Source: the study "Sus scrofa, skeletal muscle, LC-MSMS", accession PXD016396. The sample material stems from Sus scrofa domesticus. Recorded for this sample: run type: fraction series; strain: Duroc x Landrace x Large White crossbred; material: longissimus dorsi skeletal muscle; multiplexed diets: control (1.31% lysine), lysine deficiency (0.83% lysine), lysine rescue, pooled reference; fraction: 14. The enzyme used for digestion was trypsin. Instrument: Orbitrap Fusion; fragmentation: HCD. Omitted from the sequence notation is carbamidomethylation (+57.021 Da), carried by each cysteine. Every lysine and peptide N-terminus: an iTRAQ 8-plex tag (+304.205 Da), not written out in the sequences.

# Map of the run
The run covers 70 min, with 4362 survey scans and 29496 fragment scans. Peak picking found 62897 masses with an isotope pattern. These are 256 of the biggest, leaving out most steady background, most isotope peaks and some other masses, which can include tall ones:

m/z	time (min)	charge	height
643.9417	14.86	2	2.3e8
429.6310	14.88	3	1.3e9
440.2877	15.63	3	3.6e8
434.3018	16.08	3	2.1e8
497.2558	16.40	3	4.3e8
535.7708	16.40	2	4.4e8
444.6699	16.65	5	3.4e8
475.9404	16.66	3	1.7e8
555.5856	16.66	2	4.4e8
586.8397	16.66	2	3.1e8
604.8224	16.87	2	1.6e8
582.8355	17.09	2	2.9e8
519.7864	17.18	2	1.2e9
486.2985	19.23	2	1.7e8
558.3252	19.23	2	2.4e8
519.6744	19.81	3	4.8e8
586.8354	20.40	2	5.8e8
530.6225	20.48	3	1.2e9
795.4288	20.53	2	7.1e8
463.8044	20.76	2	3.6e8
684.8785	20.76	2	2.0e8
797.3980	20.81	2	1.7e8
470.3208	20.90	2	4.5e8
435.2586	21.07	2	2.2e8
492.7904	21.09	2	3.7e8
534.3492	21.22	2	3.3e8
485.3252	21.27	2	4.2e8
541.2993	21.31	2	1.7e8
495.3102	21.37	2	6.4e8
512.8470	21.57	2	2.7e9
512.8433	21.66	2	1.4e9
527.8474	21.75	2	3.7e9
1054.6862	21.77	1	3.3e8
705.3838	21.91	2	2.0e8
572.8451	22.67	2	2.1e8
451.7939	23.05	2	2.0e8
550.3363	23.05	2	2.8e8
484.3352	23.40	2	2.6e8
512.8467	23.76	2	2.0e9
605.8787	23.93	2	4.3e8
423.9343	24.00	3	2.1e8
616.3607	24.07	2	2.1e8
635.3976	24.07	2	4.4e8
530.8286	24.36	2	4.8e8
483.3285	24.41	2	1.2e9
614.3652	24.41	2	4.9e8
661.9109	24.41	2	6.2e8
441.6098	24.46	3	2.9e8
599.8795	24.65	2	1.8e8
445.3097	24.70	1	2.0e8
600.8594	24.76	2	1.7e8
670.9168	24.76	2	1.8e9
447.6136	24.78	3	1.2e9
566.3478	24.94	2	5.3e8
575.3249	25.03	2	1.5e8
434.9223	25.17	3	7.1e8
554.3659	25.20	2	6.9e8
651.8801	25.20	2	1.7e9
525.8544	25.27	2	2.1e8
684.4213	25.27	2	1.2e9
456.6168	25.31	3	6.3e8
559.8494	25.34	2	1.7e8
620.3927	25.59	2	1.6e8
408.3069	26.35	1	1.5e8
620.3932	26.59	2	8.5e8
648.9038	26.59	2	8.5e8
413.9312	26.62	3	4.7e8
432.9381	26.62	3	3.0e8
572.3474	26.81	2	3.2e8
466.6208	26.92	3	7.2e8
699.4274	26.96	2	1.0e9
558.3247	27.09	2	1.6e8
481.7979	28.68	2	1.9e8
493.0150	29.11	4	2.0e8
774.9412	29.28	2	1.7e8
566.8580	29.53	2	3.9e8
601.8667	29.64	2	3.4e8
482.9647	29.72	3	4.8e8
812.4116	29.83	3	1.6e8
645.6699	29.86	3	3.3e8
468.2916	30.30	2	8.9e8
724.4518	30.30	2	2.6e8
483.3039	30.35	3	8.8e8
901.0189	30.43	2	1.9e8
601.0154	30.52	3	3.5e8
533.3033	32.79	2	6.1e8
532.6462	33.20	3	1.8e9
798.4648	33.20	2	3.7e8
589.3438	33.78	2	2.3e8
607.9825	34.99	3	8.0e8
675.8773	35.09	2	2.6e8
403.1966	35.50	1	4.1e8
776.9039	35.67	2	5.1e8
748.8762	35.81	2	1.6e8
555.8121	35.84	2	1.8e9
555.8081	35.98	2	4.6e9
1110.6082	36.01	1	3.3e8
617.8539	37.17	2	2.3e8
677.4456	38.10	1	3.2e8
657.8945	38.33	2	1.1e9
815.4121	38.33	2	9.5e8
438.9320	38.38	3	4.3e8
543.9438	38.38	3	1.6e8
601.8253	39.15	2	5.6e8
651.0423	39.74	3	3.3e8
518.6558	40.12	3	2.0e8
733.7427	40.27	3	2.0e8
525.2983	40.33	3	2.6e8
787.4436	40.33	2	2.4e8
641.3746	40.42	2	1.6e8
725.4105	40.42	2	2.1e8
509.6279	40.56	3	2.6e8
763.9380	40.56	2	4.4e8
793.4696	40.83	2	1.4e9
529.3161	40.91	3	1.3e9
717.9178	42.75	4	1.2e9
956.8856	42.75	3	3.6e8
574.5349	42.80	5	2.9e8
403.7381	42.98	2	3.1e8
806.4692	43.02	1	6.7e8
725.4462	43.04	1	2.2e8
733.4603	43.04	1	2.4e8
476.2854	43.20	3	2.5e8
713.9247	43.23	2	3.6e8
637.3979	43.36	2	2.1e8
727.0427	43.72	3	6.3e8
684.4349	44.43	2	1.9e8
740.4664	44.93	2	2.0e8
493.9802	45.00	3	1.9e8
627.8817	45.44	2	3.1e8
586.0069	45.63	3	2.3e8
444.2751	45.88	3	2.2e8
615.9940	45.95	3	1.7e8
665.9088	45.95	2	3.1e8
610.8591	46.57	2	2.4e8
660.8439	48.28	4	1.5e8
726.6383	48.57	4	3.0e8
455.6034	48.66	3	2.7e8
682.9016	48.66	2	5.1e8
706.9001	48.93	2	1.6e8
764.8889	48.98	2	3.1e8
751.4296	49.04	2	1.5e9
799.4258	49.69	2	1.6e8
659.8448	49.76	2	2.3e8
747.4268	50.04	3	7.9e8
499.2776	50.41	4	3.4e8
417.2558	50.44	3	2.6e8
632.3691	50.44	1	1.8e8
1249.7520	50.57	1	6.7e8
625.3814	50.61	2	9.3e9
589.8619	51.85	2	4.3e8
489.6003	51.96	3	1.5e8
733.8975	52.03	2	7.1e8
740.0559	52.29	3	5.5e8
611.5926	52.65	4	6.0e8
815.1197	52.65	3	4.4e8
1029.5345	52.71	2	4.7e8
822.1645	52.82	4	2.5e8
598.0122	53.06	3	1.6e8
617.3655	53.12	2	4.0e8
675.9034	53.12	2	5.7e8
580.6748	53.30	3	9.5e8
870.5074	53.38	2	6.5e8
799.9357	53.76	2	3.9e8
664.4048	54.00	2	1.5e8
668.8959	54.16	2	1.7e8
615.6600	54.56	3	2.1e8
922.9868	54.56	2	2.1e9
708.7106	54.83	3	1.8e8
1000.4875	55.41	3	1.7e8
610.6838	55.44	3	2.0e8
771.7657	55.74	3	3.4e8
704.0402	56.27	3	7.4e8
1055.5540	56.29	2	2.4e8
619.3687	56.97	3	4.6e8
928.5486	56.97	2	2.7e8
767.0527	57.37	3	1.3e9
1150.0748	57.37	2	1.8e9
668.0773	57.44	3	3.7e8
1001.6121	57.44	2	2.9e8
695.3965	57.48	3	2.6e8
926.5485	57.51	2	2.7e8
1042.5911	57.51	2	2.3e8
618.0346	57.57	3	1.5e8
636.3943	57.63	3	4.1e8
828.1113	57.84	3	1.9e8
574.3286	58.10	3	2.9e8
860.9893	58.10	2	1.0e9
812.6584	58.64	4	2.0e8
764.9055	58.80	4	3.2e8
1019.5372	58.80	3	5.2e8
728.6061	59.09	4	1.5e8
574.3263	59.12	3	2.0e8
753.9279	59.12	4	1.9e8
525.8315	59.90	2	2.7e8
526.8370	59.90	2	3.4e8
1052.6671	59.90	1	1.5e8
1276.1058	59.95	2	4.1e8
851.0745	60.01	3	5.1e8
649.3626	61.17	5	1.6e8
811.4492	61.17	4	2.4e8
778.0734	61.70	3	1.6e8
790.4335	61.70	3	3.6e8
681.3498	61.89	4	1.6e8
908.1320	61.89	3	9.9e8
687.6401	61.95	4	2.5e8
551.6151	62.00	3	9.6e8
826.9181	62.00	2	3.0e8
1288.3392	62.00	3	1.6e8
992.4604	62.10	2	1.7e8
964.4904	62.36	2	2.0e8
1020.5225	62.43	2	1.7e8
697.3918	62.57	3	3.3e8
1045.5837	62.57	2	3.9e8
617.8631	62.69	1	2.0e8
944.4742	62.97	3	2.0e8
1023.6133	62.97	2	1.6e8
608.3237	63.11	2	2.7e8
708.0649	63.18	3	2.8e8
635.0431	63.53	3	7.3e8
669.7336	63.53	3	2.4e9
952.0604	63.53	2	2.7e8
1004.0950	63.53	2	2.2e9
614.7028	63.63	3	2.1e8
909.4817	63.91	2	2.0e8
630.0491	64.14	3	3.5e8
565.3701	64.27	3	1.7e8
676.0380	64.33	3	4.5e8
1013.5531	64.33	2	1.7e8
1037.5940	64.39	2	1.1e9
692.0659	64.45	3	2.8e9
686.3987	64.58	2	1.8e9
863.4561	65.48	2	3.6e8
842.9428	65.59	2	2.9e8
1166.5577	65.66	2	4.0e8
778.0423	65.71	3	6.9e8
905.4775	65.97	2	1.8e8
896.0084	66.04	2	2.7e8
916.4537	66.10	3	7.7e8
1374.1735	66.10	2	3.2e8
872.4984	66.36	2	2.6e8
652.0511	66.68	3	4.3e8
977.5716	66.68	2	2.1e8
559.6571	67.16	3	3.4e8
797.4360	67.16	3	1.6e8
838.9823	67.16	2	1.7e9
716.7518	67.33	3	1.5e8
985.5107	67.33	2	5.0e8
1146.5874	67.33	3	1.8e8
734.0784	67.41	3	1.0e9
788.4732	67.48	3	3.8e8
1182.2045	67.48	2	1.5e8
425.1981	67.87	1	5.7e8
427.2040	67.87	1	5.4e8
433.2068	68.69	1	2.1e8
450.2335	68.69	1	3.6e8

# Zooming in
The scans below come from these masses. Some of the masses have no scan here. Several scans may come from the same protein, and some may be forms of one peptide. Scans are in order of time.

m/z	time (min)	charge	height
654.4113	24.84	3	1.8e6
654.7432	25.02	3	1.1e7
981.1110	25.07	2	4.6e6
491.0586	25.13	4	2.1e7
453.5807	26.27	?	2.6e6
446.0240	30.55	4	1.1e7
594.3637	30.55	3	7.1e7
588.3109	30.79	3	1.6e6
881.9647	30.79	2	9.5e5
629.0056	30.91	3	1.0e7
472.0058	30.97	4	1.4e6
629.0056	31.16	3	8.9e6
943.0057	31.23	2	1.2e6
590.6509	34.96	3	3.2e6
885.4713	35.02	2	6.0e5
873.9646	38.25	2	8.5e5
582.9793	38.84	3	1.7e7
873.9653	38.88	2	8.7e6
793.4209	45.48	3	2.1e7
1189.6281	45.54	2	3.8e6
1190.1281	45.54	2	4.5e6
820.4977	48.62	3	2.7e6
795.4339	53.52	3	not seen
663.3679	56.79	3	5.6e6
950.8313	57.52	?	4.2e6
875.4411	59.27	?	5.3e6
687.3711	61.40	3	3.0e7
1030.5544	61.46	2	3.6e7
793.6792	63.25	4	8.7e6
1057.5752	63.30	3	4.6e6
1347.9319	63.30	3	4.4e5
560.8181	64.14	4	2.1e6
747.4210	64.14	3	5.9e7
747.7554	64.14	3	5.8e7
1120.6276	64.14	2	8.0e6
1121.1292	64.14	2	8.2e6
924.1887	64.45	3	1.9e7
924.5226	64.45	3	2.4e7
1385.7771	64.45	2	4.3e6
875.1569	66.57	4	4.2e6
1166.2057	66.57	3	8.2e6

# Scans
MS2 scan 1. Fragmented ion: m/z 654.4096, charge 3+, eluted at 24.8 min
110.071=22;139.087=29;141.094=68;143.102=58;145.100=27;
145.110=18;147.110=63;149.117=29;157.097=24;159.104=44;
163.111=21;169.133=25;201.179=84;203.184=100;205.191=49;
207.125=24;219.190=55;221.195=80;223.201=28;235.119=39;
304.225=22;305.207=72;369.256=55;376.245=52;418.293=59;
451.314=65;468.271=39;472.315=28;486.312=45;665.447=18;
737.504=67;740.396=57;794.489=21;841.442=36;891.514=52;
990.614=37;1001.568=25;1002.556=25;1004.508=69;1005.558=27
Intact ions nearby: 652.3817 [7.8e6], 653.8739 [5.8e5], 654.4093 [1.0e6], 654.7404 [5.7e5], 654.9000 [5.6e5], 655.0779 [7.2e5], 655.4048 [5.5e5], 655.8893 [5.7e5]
Best hit: KPHPVETLK - 99%
From: Titin (A0A480SN35)
Explained peaks: y(1) at 451.314; y(3) at 665.447; y(4) at 794.489; y(6) at 990.614; b(1) at 737.504; b(1) 2+ at 369.256; b(3) 2+ at 486.312; imm H at 110.071

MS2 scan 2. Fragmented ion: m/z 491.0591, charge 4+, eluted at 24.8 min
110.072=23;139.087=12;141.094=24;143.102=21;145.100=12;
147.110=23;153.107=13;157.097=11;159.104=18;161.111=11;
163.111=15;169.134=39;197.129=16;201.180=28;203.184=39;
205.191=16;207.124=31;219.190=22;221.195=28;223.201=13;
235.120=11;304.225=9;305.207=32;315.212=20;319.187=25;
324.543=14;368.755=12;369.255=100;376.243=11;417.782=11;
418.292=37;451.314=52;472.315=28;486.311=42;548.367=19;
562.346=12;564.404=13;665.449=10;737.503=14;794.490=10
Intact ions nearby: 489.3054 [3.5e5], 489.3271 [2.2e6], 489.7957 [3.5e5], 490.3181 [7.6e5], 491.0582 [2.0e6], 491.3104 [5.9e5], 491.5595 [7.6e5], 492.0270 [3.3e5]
The same neutral mass as scan 1, at another charge and at about the same time. The peaks in common include that scan's b(1), b(1) 2+, b(3) 2+, y(1), y(3) and y(4).
Best hit: KPHPVETLK - 99%
From: Titin (A0A480SN35)
Explained peaks: y(1) at 451.314; y(2) at 564.404; y(3) at 665.449; y(4) at 794.490; b(1) at 737.503; b(1) 2+ at 369.255; b(2) 2+ at 417.782; b(3) 2+ at 486.311; b(3) 3+ at 324.543; imm H at 110.072; cleaved tag at 305.207

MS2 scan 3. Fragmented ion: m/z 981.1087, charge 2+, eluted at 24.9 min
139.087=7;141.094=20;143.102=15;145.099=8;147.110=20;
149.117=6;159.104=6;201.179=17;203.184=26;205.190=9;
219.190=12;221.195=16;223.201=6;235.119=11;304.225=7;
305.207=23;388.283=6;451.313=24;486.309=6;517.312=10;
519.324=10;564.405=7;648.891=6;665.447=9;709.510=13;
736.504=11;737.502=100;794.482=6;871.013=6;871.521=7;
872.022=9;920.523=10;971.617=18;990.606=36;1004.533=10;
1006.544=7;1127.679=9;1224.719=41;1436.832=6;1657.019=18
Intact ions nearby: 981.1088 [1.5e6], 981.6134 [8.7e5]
The same neutral mass as scan 1, in a different charge state and at about the same time. Recurring here: that scan's b(1), y(1), y(3), y(4) and y(6).
Best hit: KPHPVETLK - 99%
From: Titin (A0A480SN35)
Explained peaks: y(1) at 451.313; y(2) at 564.405; y(3) at 665.447; y(4) at 794.482; y(6) at 990.606; y(7) at 1127.679; y(8) at 1224.719; b(1) at 737.502; b(3) at 971.617; b(6) 2+ at 648.891; a(1) at 709.510; int(PH) at 235.119

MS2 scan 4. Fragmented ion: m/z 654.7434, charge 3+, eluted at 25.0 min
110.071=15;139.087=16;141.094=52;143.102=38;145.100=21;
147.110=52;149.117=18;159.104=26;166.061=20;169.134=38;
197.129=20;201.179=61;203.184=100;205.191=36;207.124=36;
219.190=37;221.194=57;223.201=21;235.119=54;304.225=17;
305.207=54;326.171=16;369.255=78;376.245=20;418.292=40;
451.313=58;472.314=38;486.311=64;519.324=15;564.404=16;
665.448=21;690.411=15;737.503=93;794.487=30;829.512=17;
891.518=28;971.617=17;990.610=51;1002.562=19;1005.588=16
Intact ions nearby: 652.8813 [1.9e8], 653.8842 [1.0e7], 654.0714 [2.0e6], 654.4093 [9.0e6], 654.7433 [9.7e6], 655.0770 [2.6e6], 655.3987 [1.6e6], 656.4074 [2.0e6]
Best hit: KPHPVETLK as its M+1 isotope - 99%
From: Titin (A0A480SN35)
Explained peaks: y(1) at 451.313; y(2) at 564.404; y(3) at 665.448; y(4) at 794.487; y(6) at 990.610; b(1) at 737.503; b(1) 2+ at 369.255; b(3) at 971.617; b(3) 2+ at 486.311; b(7)-H2O 2+ at 690.411; int(PVE) at 326.171; imm H at 110.071

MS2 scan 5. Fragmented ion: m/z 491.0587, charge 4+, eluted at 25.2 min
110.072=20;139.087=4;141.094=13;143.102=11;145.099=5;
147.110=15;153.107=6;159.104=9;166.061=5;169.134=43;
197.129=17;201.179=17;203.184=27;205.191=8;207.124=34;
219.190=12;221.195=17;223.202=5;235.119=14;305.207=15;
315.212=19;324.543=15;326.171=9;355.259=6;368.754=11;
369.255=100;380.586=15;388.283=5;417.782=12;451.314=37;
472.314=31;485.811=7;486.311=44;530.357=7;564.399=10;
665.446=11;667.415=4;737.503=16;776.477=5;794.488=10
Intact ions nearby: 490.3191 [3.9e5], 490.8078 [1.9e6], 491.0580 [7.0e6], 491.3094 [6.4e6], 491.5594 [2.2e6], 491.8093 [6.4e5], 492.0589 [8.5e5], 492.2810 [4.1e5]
Same neutral mass as scan 1, at another charge and at about the same time. Shared peaks include scan 1's b(1), b(1) 2+, b(3) 2+, y(1), y(3) and y(4).
Best hit: KPHPVETLK - 99%
From: Titin (A0A480SN35)
Explained peaks: y(1) at 451.314; y(2) at 564.399; y(3) at 665.446; y(4) at 794.488; b(1) at 737.503; b(1) 2+ at 369.255; b(2) 2+ at 417.782; b(3) 2+ at 486.311; b(3) 3+ at 324.543; y(4)-H2O at 776.477; imm H at 110.072; cleaved tag at 305.207

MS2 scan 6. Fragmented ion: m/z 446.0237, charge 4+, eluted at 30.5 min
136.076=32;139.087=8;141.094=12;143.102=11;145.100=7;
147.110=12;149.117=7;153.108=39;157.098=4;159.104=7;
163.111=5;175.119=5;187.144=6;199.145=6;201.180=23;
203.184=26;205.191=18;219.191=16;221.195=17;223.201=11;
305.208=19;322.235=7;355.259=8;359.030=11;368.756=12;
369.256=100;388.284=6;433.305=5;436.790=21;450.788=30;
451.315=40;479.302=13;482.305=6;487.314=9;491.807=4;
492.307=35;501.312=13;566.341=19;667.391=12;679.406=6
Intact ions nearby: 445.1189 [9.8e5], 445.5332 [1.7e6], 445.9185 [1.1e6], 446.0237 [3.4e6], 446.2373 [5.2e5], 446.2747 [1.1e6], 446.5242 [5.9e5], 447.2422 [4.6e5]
Best hit: KYTLTDK - 99%
From: Titin (A0A480SN35)
Explained peaks: y(1) at 451.315; y(2) at 566.341; y(3) at 667.391; b(1) 2+ at 369.256; b(2) 2+ at 450.788; b(3) 2+ at 501.312; y(1)-H2O at 433.305; b(3)-H2O 2+ at 492.307; imm Y at 136.076; cleaved tag at 305.208

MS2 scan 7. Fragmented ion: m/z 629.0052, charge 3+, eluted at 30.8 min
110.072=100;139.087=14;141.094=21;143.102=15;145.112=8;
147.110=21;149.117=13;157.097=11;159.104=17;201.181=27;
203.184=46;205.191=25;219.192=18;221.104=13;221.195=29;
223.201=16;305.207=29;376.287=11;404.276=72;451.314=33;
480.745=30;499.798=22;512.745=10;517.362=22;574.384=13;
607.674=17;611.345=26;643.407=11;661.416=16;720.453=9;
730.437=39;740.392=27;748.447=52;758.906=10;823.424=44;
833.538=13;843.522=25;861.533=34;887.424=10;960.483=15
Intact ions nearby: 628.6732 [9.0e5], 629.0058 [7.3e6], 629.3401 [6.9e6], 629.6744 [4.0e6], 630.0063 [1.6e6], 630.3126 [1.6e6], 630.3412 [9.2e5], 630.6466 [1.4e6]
Best hit: VLGSSIHM(+15.99)ECK - 99%
From: Titin (A0A480SN35)
Explained peaks: y(1) at 451.314; y(2) at 611.345; y(3) at 740.392; y(4) at 887.424; y(5) 2+ at 512.745; b(1) at 404.276; b(2) at 517.362; b(3) at 574.384; b(4) at 661.416; b(5) at 748.447; b(6) at 861.533; b(7) 2+ at 499.798; y(4)-CH4SO at 823.424; y(5)-CH4SO at 960.483; y(5)-CH4SO 2+ at 480.745; b(4)-H2O at 643.407; b(5)-H2O at 730.437; b(6)-H2O at 843.522; a(1) at 376.287; a(5) at 720.453; a(6) at 833.538; precursor-CH4SO 3+ at 607.674; imm H at 110.072

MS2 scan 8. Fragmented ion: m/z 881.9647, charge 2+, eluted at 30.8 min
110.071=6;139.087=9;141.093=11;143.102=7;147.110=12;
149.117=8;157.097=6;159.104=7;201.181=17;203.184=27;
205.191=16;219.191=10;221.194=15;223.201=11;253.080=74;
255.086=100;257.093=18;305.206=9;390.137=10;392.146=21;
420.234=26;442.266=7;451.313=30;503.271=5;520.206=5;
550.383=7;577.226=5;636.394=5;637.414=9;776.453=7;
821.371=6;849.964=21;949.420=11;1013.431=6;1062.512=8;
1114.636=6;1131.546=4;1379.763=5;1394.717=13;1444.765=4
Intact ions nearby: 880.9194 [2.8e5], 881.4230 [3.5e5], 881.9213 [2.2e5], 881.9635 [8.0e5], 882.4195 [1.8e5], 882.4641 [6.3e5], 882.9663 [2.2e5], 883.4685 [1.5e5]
Best hit: DM(+15.99)CSAQLSVK - 90%
From: Titin (A0A480SN35)
Explained peaks: y(1) at 451.313; y(2) at 550.383; y(3) at 637.414; b(1) at 420.234; b(6) at 1013.431; b(2)-CH4SO at 503.271; b(5)-CH4SO at 821.371; b(7)-CH4SO at 1062.512; precursor-CH4SO 2+ at 849.964

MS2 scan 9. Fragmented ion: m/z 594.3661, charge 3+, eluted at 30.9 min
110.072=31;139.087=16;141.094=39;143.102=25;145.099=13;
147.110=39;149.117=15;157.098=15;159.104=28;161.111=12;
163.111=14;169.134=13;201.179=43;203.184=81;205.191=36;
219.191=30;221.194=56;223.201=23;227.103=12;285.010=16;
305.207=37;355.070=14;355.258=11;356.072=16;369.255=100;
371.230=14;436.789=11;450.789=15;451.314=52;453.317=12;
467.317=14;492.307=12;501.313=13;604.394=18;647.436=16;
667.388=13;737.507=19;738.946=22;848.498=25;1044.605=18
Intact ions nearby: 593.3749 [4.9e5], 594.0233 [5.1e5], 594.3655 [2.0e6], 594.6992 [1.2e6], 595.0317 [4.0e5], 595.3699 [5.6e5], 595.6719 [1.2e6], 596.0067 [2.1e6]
The same neutral mass as scan 6, in a different charge state and at about the same time. The peaks in common include scan 6's b(1) 2+, b(2) 2+, b(3) 2+, y(1) and y(3).
Best hit: KYTLTDK - 90%
From: Titin (A0A480SN35)
Explained peaks: y(1) at 451.314; y(3) at 667.388; b(1) at 737.507; b(1) 2+ at 369.255; b(2) 2+ at 450.789; b(3) 2+ at 501.313; b(3)-H2O 2+ at 492.307

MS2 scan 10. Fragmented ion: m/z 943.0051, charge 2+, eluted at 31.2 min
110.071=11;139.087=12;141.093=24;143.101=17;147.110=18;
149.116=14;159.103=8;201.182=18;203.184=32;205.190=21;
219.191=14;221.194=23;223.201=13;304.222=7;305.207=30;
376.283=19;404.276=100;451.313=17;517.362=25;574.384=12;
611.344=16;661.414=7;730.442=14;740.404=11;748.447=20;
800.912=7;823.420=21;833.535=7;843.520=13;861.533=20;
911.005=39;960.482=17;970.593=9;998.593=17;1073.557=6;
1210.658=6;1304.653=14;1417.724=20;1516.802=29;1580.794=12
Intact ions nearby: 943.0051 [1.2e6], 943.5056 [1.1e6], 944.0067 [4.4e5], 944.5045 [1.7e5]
The same neutral mass as scan 7, in a different charge state and at about the same time. Shared peaks include that scan's b(1), b(2), b(3), b(4), b(5), b(6), y(1) and y(2).
Best hit: VLGSSIHM(+15.99)ECK - 99%
From: Titin (A0A480SN35)
Explained peaks: y(1) at 451.313; y(2) at 611.344; b(1) at 404.276; b(2) at 517.362; b(3) at 574.384; b(4) at 661.414; b(5) at 748.447; b(6) at 861.533; b(7) at 998.593; y(4)-CH4SO at 823.420; y(5)-CH4SO at 960.482; y(9)-CH4SO at 1304.653; y(10)-CH4SO at 1417.724; b(5)-H2O at 730.442; b(6)-H2O at 843.520; a(1) at 376.283; a(6) at 833.535; a(7) at 970.593; precursor-CH4SO 2+ at 911.005; imm H at 110.071

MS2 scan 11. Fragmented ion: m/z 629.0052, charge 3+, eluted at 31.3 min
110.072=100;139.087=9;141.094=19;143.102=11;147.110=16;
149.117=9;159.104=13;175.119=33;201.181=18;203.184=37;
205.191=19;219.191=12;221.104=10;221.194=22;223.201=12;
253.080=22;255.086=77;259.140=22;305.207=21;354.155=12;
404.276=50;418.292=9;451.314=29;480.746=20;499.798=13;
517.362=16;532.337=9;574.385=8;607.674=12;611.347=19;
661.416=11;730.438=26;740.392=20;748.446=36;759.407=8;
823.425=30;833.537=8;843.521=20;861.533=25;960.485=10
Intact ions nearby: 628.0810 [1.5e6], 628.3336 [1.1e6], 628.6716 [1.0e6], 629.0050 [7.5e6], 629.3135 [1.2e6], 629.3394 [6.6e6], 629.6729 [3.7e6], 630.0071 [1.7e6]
Same precursor as scan 7 and at about the same time. The peaks in common include that scan's b(3), b(4), b(5), b(6), b(7) 2+, y(1), y(2) and y(3).
Best hit: VLGSSIHM(+15.99)ECK - 99%
From: Titin (A0A480SN35)
Explained peaks: y(1) at 451.314; y(2) at 611.347; y(3) at 740.392; b(1) at 404.276; b(2) at 517.362; b(3) at 574.385; b(4) at 661.416; b(5) at 748.446; b(6) at 861.533; b(7) 2+ at 499.798; y(4)-CH4SO at 823.425; y(5)-CH4SO at 960.485; b(5)-H2O at 730.438; b(6)-H2O at 843.521; a(6) at 833.537; precursor-CH4SO 3+ at 607.674; imm H at 110.072

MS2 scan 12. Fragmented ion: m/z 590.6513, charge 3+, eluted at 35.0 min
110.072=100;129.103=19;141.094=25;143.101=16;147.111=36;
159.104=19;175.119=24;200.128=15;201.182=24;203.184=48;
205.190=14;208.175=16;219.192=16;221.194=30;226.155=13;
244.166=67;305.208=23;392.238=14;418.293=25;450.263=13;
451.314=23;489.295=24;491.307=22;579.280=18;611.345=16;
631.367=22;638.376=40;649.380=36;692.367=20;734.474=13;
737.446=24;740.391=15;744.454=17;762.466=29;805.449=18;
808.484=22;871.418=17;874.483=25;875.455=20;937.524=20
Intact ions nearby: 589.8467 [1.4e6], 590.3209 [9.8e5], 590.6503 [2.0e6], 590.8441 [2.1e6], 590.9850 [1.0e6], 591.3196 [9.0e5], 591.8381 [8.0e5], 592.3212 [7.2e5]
Compared with scan 7, the neutral mass is about 115.06 Da lighter. Recurring here: scan 7's y(1), y(2) and y(3).
Best hit: LGSSIHMECK - 99%
From: Titin (A0A480SN35)
Explained peaks: y(1) at 451.314; y(2) at 611.345; y(3) at 740.391; y(4) at 871.418; b(1) at 418.293; b(4) at 649.380; b(5) at 762.466; b(6) 2+ at 450.263; b(4)-H2O at 631.367; b(5)-H2O at 744.454; imm H at 110.072

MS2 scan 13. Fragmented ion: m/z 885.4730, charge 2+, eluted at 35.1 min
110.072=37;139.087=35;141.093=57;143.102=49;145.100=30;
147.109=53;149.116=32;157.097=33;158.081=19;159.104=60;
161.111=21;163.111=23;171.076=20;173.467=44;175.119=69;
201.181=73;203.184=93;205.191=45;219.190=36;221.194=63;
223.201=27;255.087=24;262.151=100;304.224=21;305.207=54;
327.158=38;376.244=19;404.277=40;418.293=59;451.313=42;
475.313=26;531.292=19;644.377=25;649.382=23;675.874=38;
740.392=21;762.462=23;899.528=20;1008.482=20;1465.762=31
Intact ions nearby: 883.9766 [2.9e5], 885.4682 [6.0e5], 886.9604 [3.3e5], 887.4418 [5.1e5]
Same neutral mass as scan 12, in a different charge state and at about the same time. Recurring here: that scan's b(1), b(4), b(5), y(1) and y(3).
Best hit: LGSSIHMECK - 99%
From: Titin (A0A480SN35)
Explained peaks: y(1) at 451.313; y(3) at 740.392; y(5) at 1008.482; b(1) at 418.293; b(2) at 475.313; b(4) at 649.382; b(5) at 762.462; b(6) at 899.528; imm H at 110.072

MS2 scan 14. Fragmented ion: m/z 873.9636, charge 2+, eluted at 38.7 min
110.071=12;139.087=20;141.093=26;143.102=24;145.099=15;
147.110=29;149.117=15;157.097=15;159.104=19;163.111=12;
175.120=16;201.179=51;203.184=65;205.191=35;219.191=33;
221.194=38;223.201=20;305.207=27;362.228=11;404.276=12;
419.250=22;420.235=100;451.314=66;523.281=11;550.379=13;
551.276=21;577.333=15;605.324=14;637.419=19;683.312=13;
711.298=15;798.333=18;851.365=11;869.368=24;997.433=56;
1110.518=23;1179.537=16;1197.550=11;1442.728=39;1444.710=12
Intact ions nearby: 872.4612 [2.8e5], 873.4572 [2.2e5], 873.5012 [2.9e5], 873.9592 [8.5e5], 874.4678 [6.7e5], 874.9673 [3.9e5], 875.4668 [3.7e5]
Against scan 8, the neutral mass is about 16.00 Da lighter. The peaks in common include that scan's b(1), y(1), y(2) and y(3). Moved by the same mass: that scan's b(6) to 997.433.
Best hit: DMCSAQLSVK - 99%
From: Titin (A0A480SN35)
Explained peaks: y(1) at 451.314; y(2) at 550.379; y(3) at 637.419; b(1) at 420.235; b(2) at 551.276; b(3) at 711.298; b(4) at 798.333; b(5) at 869.368; b(6) at 997.433; b(7) at 1110.518; b(8) at 1197.550; b(5)-H2O at 851.365; b(8)-H2O at 1179.537; a(2) at 523.281; a(3) at 683.312; cleaved tag at 305.207

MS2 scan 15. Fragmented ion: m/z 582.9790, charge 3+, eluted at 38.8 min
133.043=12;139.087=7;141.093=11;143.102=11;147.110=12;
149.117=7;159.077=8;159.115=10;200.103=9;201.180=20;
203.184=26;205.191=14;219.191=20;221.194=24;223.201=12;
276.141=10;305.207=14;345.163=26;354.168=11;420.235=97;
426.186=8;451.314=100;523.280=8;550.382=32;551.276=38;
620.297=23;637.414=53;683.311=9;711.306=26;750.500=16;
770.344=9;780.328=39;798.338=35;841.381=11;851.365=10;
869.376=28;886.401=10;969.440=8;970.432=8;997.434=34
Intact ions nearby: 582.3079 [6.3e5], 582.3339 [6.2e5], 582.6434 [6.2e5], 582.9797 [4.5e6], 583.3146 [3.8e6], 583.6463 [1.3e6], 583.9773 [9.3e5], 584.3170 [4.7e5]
Same neutral mass as scan 14, in a different charge state and at about the same time. Recurring here: scan 14's b(2), b(3), b(4), b(5), b(6), y(1), y(2) and y(3).
Best hit: DMCSAQLSVK - 99%
From: Titin (A0A480SN35)
Explained peaks: y(1) at 451.314; y(2) at 550.382; y(3) at 637.414; y(4) at 750.500; b(1) at 420.235; b(2) at 551.276; b(3) at 711.306; b(4) at 798.338; b(5) at 869.376; b(6) at 997.434; b(4)-H2O at 780.328; b(5)-H2O at 851.365; a(2) at 523.280; a(3) at 683.311; a(4) at 770.344; a(5) at 841.381; a(6) at 969.440; int(SA) at 159.077; int(AQ) at 200.103; imm C(cam) at 133.043

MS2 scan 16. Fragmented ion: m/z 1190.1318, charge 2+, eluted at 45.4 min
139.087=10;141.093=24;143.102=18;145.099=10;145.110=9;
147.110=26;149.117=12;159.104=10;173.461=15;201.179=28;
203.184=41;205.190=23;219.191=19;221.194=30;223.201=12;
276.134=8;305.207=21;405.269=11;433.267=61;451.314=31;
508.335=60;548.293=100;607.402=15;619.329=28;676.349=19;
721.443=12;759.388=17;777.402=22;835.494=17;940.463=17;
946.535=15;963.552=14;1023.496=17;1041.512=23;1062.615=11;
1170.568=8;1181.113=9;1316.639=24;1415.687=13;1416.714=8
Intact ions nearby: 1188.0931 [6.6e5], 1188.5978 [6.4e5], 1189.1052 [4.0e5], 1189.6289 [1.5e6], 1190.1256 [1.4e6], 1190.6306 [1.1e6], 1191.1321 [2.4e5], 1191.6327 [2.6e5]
Best hit: QDAGTYTFQVQNNVGK as its M+1 isotope - 99%
From: Titin (A0A480SN35)
Explained peaks: y(1) at 451.314; y(2) at 508.335; y(3) at 607.402; y(4) at 721.443; y(5) at 835.494; y(6) at 963.552; y(7) at 1062.615; b(1) at 433.267; b(2) at 548.293; b(3) at 619.329; b(4) at 676.349; b(5) at 777.402; b(6) at 940.463; b(7) at 1041.512; b(9) at 1316.639; b(10) at 1415.687; y(6)-NH3 at 946.535; b(5)-H2O at 759.388; b(7)-H2O at 1023.496; b(8)-H2O at 1170.568; a(1) at 405.269; precursor-NH3 2+ at 1181.113; int(FQ) at 276.134

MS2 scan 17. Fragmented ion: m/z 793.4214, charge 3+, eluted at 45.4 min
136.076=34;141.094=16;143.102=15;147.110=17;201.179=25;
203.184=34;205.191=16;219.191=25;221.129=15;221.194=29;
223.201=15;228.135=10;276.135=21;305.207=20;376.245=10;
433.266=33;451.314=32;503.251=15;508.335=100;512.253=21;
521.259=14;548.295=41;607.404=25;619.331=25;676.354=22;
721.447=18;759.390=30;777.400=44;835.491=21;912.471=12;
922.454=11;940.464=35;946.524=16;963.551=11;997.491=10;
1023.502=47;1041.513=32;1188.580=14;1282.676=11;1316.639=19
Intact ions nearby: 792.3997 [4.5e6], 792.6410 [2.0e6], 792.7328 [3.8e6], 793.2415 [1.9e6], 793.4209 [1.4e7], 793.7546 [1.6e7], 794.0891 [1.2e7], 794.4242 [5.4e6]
Best hit: QDAGTYTFQVQNNVGK - 99%
From: Titin (A0A480SN35)
Explained peaks: y(1) at 451.314; y(2) at 508.335; y(3) at 607.404; y(4) at 721.447; y(5) at 835.491; y(6) at 963.551; b(1) at 433.266; b(2) at 548.295; b(3) at 619.331; b(4) at 676.354; b(5) at 777.400; b(6) at 940.464; b(7) at 1041.513; b(8) at 1188.580; b(9) at 1316.639; y(6)-NH3 at 946.524; b(5)-H2O at 759.390; b(6)-H2O at 922.454; b(7)-H2O at 1023.502; a(6) at 912.471; int(QV) at 228.135; int(FQ) at 276.135; imm Y at 136.076

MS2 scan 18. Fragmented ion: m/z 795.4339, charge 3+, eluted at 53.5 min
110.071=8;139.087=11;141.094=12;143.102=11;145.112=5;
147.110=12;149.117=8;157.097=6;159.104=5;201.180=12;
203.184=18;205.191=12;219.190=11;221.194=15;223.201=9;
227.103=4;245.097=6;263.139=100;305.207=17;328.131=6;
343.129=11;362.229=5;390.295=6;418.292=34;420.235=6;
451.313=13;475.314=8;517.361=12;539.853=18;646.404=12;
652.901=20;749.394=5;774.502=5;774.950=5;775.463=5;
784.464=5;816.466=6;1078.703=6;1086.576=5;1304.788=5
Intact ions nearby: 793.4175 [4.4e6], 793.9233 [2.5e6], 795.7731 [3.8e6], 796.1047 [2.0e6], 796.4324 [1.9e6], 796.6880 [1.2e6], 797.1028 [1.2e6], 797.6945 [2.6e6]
Best hit: IVEKPEPM(+15.99)TVTTGNPF - 65% or IVEKPEP(+15.99)MTVTTGNPF - 25%
The site of the modification is ambiguous.
From: Titin (A0A480SN35)
Explained peaks for the leading candidate: y(2) at 263.139; b(1) at 418.292; b(2) at 517.361; b(3) at 646.404; b(4) at 1078.703; b(4) 2+ at 539.853; b(6) at 1304.788; b(6) 2+ at 652.901; b(8) 2+ at 774.950; b(9)-H2O 2+ at 816.466; a(1) at 390.295; int(PE) at 227.103

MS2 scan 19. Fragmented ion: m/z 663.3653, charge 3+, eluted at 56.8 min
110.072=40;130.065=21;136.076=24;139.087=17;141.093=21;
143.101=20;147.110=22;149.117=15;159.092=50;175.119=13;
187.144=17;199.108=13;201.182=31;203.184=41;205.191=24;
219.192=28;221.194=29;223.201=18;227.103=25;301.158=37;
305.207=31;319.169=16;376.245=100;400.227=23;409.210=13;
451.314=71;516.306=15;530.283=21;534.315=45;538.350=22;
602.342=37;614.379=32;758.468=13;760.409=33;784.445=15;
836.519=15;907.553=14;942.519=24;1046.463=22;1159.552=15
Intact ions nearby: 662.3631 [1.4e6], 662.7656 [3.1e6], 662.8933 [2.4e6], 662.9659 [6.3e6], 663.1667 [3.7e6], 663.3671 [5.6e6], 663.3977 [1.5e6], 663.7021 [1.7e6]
Best hit: AGTPELSVEWYK - 75%
From: Titin (A0A480SN35), if the peptide is right
Explained peaks: y(1) at 451.314; y(2) at 614.379; b(1) at 376.245; b(3) at 534.315; b(5) at 760.409; b(3)-H2O at 516.306; b(7)-H2O at 942.519; imm Y at 136.076; imm W at 159.092

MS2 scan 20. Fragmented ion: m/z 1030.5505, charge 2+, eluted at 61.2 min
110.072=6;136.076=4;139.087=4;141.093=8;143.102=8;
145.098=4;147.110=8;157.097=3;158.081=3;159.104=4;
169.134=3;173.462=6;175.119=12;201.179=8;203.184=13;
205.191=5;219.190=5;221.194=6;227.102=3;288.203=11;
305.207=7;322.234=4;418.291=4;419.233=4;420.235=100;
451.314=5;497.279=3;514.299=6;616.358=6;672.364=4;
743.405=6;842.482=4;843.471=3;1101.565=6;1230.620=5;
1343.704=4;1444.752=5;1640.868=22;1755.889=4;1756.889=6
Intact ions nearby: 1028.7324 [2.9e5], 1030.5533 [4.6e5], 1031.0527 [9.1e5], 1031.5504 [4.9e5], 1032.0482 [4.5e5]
Best hit: DPVTLECVVAGTPELR - 99%
From: Titin (A0A480SN35)
Explained peaks: y(1) at 175.119; y(2) at 288.203; y(4) at 514.299; y(6) at 672.364; y(7) at 743.405; y(8) at 842.482; y(10) at 1101.565; y(11) at 1230.620; y(12) at 1343.704; y(13) at 1444.752; y(15) at 1640.868; b(1) at 420.235; b(3) at 616.358; y(4)-NH3 at 497.279; int(PE) at 227.102

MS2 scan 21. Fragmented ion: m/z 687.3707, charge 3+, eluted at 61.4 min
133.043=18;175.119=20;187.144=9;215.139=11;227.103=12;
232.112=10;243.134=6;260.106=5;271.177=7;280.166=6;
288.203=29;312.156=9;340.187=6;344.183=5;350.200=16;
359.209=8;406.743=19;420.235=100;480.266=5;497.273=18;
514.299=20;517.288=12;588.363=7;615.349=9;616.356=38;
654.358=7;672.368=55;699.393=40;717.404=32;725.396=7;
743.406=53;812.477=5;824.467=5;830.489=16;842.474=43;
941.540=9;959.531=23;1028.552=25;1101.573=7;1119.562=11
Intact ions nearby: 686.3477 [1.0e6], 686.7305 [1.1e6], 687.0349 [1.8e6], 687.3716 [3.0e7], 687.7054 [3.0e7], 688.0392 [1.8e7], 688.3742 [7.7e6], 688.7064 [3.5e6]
Same neutral mass as scan 20, at another charge and at about the same time. The peaks in common include that scan's b(3), y(1), y(2), y(4), y(6), y(7), y(8) and y(10).
Best hit: DPVTLECVVAGTPELR - 99%
From: Titin (A0A480SN35)
Explained peaks: y(1) at 175.119; y(2) at 288.203; y(4) at 514.299; y(5) at 615.349; y(6) at 672.368; y(7) at 743.406; y(8) at 842.474; y(9) at 941.540; y(10) at 1101.573; b(1) at 420.235; b(2) at 517.288; b(3) at 616.356; b(4) at 717.404; b(5) at 830.489; b(6) at 959.531; b(7) at 1119.562; y(2)-NH3 at 271.177; y(4)-NH3 at 497.273; y(6)-H2O at 654.358; y(7)-H2O at 725.396; y(8)-H2O at 824.467; b(4)-H2O at 699.393; b(5)-H2O at 812.477; a(3) at 588.363; int(TL-CO) at 187.144; int(TL) at 215.139; int(PE) at 227.103; int(CV-CO) at 232.112; int(LE) at 243.134; int(CV) at 260.106; int(PEL) at 340.187; int(TLE) at 344.183; imm C(cam) at 133.043

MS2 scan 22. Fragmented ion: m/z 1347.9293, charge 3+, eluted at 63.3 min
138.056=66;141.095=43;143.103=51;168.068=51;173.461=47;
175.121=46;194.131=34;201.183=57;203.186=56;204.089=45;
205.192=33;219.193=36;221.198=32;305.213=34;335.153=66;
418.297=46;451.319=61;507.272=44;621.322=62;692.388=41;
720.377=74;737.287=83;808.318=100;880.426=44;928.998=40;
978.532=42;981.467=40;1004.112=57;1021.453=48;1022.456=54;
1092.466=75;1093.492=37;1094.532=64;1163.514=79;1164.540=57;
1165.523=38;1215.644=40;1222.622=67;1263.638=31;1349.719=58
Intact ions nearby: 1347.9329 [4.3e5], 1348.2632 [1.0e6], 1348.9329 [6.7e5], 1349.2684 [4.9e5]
Best hit: SDNVCTLQLNSLDSSDMGNYTCVAANVAGSEECR - 90%
From: Titin (A0A480SN35)
Explained peaks: y(1) at 175.121; y(2) at 335.153; y(6) at 737.287; y(7) at 808.318; y(9) at 1021.453; y(10) at 1092.466; y(11) at 1163.514; b(2) at 507.272; b(3) at 621.322; b(4) at 720.377; b(5) at 880.426; b(6) at 981.467; b(7) at 1094.532; b(8) at 1222.622; a(4) at 692.388; cleaved tag at 305.213; y(9) M+1 at 1022.456

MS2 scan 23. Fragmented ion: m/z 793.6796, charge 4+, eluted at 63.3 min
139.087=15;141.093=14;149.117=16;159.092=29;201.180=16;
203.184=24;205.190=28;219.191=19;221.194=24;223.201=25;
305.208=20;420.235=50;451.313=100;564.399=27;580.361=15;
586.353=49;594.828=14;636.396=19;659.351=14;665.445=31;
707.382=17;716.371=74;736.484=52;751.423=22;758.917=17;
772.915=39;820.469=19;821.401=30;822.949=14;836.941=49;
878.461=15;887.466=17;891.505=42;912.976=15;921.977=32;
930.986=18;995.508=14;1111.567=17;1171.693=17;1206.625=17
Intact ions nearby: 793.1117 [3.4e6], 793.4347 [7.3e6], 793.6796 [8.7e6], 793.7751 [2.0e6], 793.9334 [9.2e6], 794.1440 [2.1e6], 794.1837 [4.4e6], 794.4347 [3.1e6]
Best hit: DGVLLRDDENLQTSFVDNVATLK as its M+1 isotope - 85% or DGVLLRDDENLQTSFVDN(+0.98)VATLK - 15%
Either deamidation, or the instrument picked a heavier isotope.
From: Titin (A0A480SN35)
Explained peaks for the leading candidate: y(1) at 451.313; y(2) at 564.399; y(3) at 665.445; y(4) at 736.484; b(1) at 420.235; b(8) 2+ at 594.828; b(9) 2+ at 659.351; b(10) 2+ at 716.371; b(11) 2+ at 772.915; b(12) 2+ at 836.941; b(13) 2+ at 887.466; b(14) 2+ at 930.986; b(17) 2+ at 1111.567; b(13)-H2O 2+ at 878.461; b(14)-H2O 2+ at 921.977; b(15)-H2O 2+ at 995.508

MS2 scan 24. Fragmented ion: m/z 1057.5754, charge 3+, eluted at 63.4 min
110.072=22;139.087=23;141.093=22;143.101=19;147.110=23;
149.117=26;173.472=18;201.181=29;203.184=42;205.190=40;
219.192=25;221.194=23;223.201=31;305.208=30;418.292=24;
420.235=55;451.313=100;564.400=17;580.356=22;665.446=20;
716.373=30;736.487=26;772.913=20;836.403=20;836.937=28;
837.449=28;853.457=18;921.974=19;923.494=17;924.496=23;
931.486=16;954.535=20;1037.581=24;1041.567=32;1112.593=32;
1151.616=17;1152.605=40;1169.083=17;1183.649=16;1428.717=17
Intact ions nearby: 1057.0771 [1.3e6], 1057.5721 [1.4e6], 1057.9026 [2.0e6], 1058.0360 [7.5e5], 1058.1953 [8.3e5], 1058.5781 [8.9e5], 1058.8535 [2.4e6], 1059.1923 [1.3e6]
Best hit: DGVLLRDDENLQTSFVDNVATLK - 90%
From: Titin (A0A480SN35)
Explained peaks: y(1) at 451.313; y(2) at 564.400; y(3) at 665.446; y(4) at 736.487; b(1) at 420.235; b(10) 2+ at 716.373; b(11) 2+ at 772.913; b(12) 2+ at 836.937; b(14)-H2O 2+ at 921.974

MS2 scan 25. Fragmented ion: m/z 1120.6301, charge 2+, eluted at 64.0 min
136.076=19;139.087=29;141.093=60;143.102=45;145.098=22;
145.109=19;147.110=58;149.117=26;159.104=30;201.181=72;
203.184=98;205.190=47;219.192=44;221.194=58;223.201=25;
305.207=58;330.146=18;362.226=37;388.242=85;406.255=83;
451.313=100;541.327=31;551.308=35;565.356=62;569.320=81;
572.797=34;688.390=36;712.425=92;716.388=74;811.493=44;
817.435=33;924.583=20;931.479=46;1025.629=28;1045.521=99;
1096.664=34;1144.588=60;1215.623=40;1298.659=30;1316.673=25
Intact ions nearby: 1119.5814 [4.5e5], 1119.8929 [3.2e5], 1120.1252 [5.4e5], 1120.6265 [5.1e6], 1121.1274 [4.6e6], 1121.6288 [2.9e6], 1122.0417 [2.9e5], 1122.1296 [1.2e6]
Best hit: TYFTNNVATLVFNK - 99%
From: Titin (A0A480SN35)
Explained peaks: y(1) at 451.313; y(2) at 565.356; y(3) at 712.425; y(4) at 811.493; y(5) at 924.583; y(6) at 1025.629; y(7) at 1096.664; b(1) at 406.255; b(2) at 569.320; b(3) at 716.388; b(4) at 817.435; b(5) at 931.479; b(6) at 1045.521; b(7) at 1144.588; b(8) at 1215.623; b(9) at 1316.673; b(2)-H2O at 551.308; b(9)-H2O at 1298.659; a(2) at 541.327; a(3) at 688.390; imm Y at 136.076

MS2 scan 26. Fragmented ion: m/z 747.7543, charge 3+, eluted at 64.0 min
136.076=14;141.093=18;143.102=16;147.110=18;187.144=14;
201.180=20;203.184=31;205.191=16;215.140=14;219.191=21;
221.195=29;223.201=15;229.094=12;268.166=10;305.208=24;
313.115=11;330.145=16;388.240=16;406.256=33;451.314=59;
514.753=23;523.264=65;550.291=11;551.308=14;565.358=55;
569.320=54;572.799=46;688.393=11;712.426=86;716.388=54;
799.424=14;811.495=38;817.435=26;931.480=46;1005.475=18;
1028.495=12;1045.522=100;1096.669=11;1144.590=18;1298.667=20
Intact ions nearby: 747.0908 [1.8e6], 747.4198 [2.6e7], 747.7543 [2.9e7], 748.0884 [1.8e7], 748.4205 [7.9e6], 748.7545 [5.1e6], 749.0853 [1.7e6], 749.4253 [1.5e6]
Best hit: TYFTNNVATLVFNK as its M+1 isotope - 99%
From: Titin (A0A480SN35)
Explained peaks: y(1) at 451.314; y(2) at 565.358; y(3) at 712.426; y(4) at 811.495; y(7) at 1096.669; b(1) at 406.256; b(2) at 569.320; b(3) at 716.388; b(4) at 817.435; b(5) at 931.480; b(6) at 1045.522; b(7) at 1144.590; b(2)-H2O at 551.308; b(4)-H2O at 799.424; b(6)-NH3 at 1028.495; b(9)-H2O at 1298.667; a(3) at 688.393; int(TL-CO) at 187.144; int(TL) at 215.140; int(NN) at 229.094; imm Y at 136.076

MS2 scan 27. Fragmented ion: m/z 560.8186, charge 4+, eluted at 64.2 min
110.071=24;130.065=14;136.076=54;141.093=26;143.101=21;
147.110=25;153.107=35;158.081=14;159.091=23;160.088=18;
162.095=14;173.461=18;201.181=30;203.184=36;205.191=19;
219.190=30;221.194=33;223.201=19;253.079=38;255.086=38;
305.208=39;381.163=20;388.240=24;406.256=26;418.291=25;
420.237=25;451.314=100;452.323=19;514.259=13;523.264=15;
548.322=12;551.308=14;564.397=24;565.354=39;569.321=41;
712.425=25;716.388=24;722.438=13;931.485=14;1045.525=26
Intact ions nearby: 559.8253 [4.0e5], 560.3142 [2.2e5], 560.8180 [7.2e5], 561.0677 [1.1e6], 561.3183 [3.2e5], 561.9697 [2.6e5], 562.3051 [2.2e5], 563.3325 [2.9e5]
The same neutral mass as scan 25, at another charge and at about the same time. Recurring here: that scan's b(1), b(2), b(3), b(5), b(6), y(1), y(2) and y(3).
Best hit: TYFTNNVATLVFNK - 99%
From: Titin (A0A480SN35)
Explained peaks: y(1) at 451.314; y(2) at 565.354; y(3) at 712.425; b(1) at 406.256; b(2) at 569.321; b(3) at 716.388; b(5) at 931.485; b(6) at 1045.525; y(2)-NH3 at 548.322; b(2)-H2O at 551.308; imm Y at 136.076

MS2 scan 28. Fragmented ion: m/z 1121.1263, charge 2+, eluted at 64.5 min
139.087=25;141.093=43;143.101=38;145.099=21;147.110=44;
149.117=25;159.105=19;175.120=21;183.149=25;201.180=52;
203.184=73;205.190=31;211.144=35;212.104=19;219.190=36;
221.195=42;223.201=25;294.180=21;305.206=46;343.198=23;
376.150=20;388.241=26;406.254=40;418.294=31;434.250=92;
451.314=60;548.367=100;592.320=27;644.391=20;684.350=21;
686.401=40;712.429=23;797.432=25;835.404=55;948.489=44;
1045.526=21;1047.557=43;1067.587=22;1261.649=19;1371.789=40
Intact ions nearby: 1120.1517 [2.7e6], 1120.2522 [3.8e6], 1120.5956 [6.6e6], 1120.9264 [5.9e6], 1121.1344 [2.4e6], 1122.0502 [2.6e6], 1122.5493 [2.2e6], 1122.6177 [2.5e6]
Best hit: TYFTNNVATLVFNK as its M+1 isotope - 60%
From: Titin (A0A480SN35), if the peptide is right
Explained peaks: y(1) at 451.314; y(3) at 712.429; b(1) at 406.254; b(6) at 1045.526

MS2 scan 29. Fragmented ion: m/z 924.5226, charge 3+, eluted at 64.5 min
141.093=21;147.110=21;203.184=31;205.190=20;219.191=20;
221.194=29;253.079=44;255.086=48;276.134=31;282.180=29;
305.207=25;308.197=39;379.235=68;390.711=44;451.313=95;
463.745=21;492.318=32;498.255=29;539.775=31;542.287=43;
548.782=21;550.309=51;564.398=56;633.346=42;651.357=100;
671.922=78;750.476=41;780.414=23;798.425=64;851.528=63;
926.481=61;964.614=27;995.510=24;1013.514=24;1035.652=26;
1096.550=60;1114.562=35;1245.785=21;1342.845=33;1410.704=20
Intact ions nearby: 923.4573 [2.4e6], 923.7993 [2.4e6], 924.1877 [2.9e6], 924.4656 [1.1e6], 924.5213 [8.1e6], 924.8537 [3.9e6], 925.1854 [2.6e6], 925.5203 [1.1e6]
Best hit: SSATFQSTVAGSPPIAITWLK as its M+1 isotope - 99%
From: Titin (A0A480SN35)
Explained peaks: y(1) at 451.313; y(2) at 564.398; y(3) at 750.476; y(4) at 851.528; y(5) at 964.614; y(6) at 1035.652; y(8) at 1245.785; y(9) at 1342.845; y(9) 2+ at 671.922; b(3) at 550.309; b(4) at 651.357; b(5) at 798.425; b(6) at 926.481; b(7) at 1013.514; b(8) at 1114.562; b(4)-H2O at 633.346; b(5)-H2O at 780.414; b(7)-H2O at 995.510; b(8)-H2O at 1096.550; b(12)-H2O at 1410.704; int(FQ) at 276.134; int(PIA) at 282.180; int(PPI) at 308.197; int(PPIA) at 379.235; int(PPIAI) at 492.318

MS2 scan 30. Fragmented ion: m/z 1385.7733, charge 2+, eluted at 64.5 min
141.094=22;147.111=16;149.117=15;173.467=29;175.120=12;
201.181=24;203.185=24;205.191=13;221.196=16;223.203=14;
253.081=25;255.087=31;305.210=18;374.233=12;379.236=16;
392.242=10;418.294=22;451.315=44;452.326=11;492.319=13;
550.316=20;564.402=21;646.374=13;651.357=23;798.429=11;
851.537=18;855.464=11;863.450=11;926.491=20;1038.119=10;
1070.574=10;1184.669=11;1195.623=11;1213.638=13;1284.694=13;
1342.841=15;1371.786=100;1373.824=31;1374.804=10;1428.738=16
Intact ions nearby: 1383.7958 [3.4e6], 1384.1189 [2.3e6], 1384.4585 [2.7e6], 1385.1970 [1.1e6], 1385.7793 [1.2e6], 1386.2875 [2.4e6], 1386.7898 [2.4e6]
Best hit: SSATFQSTVAGSPPIAITWLK - 99%
From: Titin (A0A480SN35)
Explained peaks: y(1) at 451.315; y(2) at 564.402; y(4) at 851.537; y(9) at 1342.841; b(1) at 392.242; b(3) at 550.316; b(4) at 651.357; b(5) at 798.429; b(6) at 926.491; b(9) at 1213.638; b(10) at 1284.694; b(12) at 1428.738; b(9)-H2O at 1195.623; int(PPIA) at 379.236; int(PPIAI) at 492.319

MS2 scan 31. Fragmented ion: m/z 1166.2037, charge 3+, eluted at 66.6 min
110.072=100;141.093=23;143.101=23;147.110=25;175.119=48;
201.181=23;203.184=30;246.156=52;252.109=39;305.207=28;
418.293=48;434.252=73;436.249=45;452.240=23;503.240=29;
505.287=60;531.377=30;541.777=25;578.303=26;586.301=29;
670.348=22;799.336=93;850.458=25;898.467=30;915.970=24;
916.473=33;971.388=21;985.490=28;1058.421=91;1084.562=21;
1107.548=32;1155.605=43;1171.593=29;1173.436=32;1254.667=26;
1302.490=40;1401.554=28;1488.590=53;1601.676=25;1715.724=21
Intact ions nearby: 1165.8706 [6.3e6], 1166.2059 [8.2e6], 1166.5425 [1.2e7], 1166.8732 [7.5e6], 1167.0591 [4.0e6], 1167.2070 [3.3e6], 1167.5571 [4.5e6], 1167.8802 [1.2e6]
Best hit: MSFLDSVAVLEM(+15.99)HNLSVEDSGDYTCEAR as its M+1 isotope - 90% or MSFLDSVAVLEMH(+15.99)NLSVEDSGDYTCEAR as its M+1 isotope - 10%
The site of the modification is ambiguous.
From: Titin (A0A480SN35)
Explained peaks for the leading candidate: y(1) at 175.119; y(2) at 246.156; y(6) at 799.336; y(8) at 971.388; y(9) at 1058.421; y(10) at 1173.436; y(11) at 1302.490; y(12) at 1401.554; y(13) at 1488.590; y(14) at 1601.676; y(15) at 1715.724; b(1) at 436.249; b(3) at 670.348; b(5) at 898.467; b(6) at 985.490; b(7) at 1084.562; b(8) at 1155.605; b(9) at 1254.667; int(HN) at 252.109; imm H at 110.072

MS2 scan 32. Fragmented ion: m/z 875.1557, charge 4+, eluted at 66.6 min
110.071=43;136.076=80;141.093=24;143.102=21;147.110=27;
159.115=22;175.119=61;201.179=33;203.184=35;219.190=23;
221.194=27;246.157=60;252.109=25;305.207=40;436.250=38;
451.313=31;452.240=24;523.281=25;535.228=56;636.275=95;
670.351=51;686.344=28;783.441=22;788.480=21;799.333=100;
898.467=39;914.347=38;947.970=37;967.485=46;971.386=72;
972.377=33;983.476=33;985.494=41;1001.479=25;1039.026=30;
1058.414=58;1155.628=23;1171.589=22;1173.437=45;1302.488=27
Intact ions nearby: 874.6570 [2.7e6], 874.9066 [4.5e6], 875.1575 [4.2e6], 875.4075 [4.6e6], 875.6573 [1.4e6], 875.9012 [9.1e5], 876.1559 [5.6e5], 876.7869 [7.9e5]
Best hit: MSFLDSVAVLEM(+15.99)HNLSVEDSGDYTCEAR as its M+2 isotope - 85% or MSFLDSVAVLEMH(+15.99)NLSVEDSGDYTCEAR as its M+2 isotope - 10%
The site of the modification is ambiguous.
From: Titin (A0A480SN35)
Explained peaks for the leading candidate: y(1) at 175.119; y(2) at 246.157; y(4) at 535.228; y(5) at 636.275; y(6) at 799.333; y(8) at 971.386; y(9) at 1058.414; y(10) at 1173.437; y(11) at 1302.488; b(1) at 436.250; b(2) at 523.281; b(3) at 670.351; b(4) at 783.441; b(5) at 898.467; b(6) at 985.494; b(14) 2+ at 947.970; b(6)-H2O at 967.485; b(16)-H2O 2+ at 1039.026; int(HN) at 252.109; imm H at 110.071; imm Y at 136.076

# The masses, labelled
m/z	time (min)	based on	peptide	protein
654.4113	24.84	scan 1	KPHPVETLK	Titin (A0A480SN35)
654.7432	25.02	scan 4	KPHPVETLK as its M+1 isotope	Titin (A0A480SN35)
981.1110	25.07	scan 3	KPHPVETLK	Titin (A0A480SN35)
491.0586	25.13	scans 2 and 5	KPHPVETLK	Titin (A0A480SN35)
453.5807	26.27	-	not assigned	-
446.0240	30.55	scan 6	KYTLTDK	Titin (A0A480SN35)
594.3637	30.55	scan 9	KYTLTDK	Titin (A0A480SN35)
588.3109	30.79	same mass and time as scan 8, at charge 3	DM(+15.99)CSAQLSVK	Titin (A0A480SN35)
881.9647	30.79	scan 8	DM(+15.99)CSAQLSVK	Titin (A0A480SN35)
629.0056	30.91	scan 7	VLGSSIHM(+15.99)ECK	Titin (A0A480SN35)
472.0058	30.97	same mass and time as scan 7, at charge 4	VLGSSIHM(+15.99)ECK	Titin (A0A480SN35)
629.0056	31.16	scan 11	VLGSSIHM(+15.99)ECK	Titin (A0A480SN35)
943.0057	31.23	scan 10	VLGSSIHM(+15.99)ECK	Titin (A0A480SN35)
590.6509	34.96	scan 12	LGSSIHMECK	Titin (A0A480SN35)
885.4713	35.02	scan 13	LGSSIHMECK	Titin (A0A480SN35)
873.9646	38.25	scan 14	DMCSAQLSVK	Titin (A0A480SN35)
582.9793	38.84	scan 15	DMCSAQLSVK	Titin (A0A480SN35)
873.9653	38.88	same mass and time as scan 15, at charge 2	DMCSAQLSVK	Titin (A0A480SN35)
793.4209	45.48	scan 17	QDAGTYTFQVQNNVGK	Titin (A0A480SN35)
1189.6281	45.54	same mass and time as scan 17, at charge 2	QDAGTYTFQVQNNVGK	Titin (A0A480SN35)
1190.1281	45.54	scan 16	QDAGTYTFQVQNNVGK as its M+1 isotope	Titin (A0A480SN35)
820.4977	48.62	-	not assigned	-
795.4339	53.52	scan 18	IVEKPEPM(+15.99)TVTTGNPF (site uncertain)	Titin (A0A480SN35)
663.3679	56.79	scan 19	AGTPELSVEWYK (uncertain)	Titin (A0A480SN35), if the peptide is right
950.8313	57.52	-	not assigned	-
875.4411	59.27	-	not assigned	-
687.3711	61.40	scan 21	DPVTLECVVAGTPELR	Titin (A0A480SN35)
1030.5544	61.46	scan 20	DPVTLECVVAGTPELR	Titin (A0A480SN35)
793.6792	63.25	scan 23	DGVLLRDDENLQTSFVDNVATLK as its M+1 isotope	Titin (A0A480SN35)
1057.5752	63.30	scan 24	DGVLLRDDENLQTSFVDNVATLK	Titin (A0A480SN35)
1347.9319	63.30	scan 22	SDNVCTLQLNSLDSSDMGNYTCVAANVAGSEECR	Titin (A0A480SN35)
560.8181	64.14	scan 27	TYFTNNVATLVFNK	Titin (A0A480SN35)
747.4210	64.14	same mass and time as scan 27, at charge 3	TYFTNNVATLVFNK	Titin (A0A480SN35)
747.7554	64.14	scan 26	TYFTNNVATLVFNK as its M+1 isotope	Titin (A0A480SN35)
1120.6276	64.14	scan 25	TYFTNNVATLVFNK	Titin (A0A480SN35)
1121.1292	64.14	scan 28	TYFTNNVATLVFNK as its M+1 isotope (uncertain)	Titin (A0A480SN35), if the peptide is right
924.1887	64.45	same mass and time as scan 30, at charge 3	SSATFQSTVAGSPPIAITWLK	Titin (A0A480SN35)
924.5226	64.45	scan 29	SSATFQSTVAGSPPIAITWLK as its M+1 isotope	Titin (A0A480SN35)
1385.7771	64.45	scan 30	SSATFQSTVAGSPPIAITWLK	Titin (A0A480SN35)
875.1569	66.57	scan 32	MSFLDSVAVLEM(+15.99)HNLSVEDSGDYTCEAR as its M+2 isotope (site uncertain)	Titin (A0A480SN35)
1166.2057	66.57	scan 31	MSFLDSVAVLEM(+15.99)HNLSVEDSGDYTCEAR as its M+1 isotope (site uncertain)	Titin (A0A480SN35)

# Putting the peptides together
- Scans 1, 2, 3, 4, 5, 6, 7, 8, 9, 10, 11, 12, 13, 14, 15, 16, 17, 18, 20, 21, 22, 23, 24, 25, 26, 27, 29, 30, 31 and 32: 13 peptides of Titin (A0A480SN35). These scans cover residues 467-473, 530-550, 623-638, 716-726, 1236-1251, 1318-1351, 1594-1607, 1678-1700, 1819-1828, 2114-2129, 2821-2848 and 2871-2879 of its 28113 residues. Scans 19 and 28 may belong here too.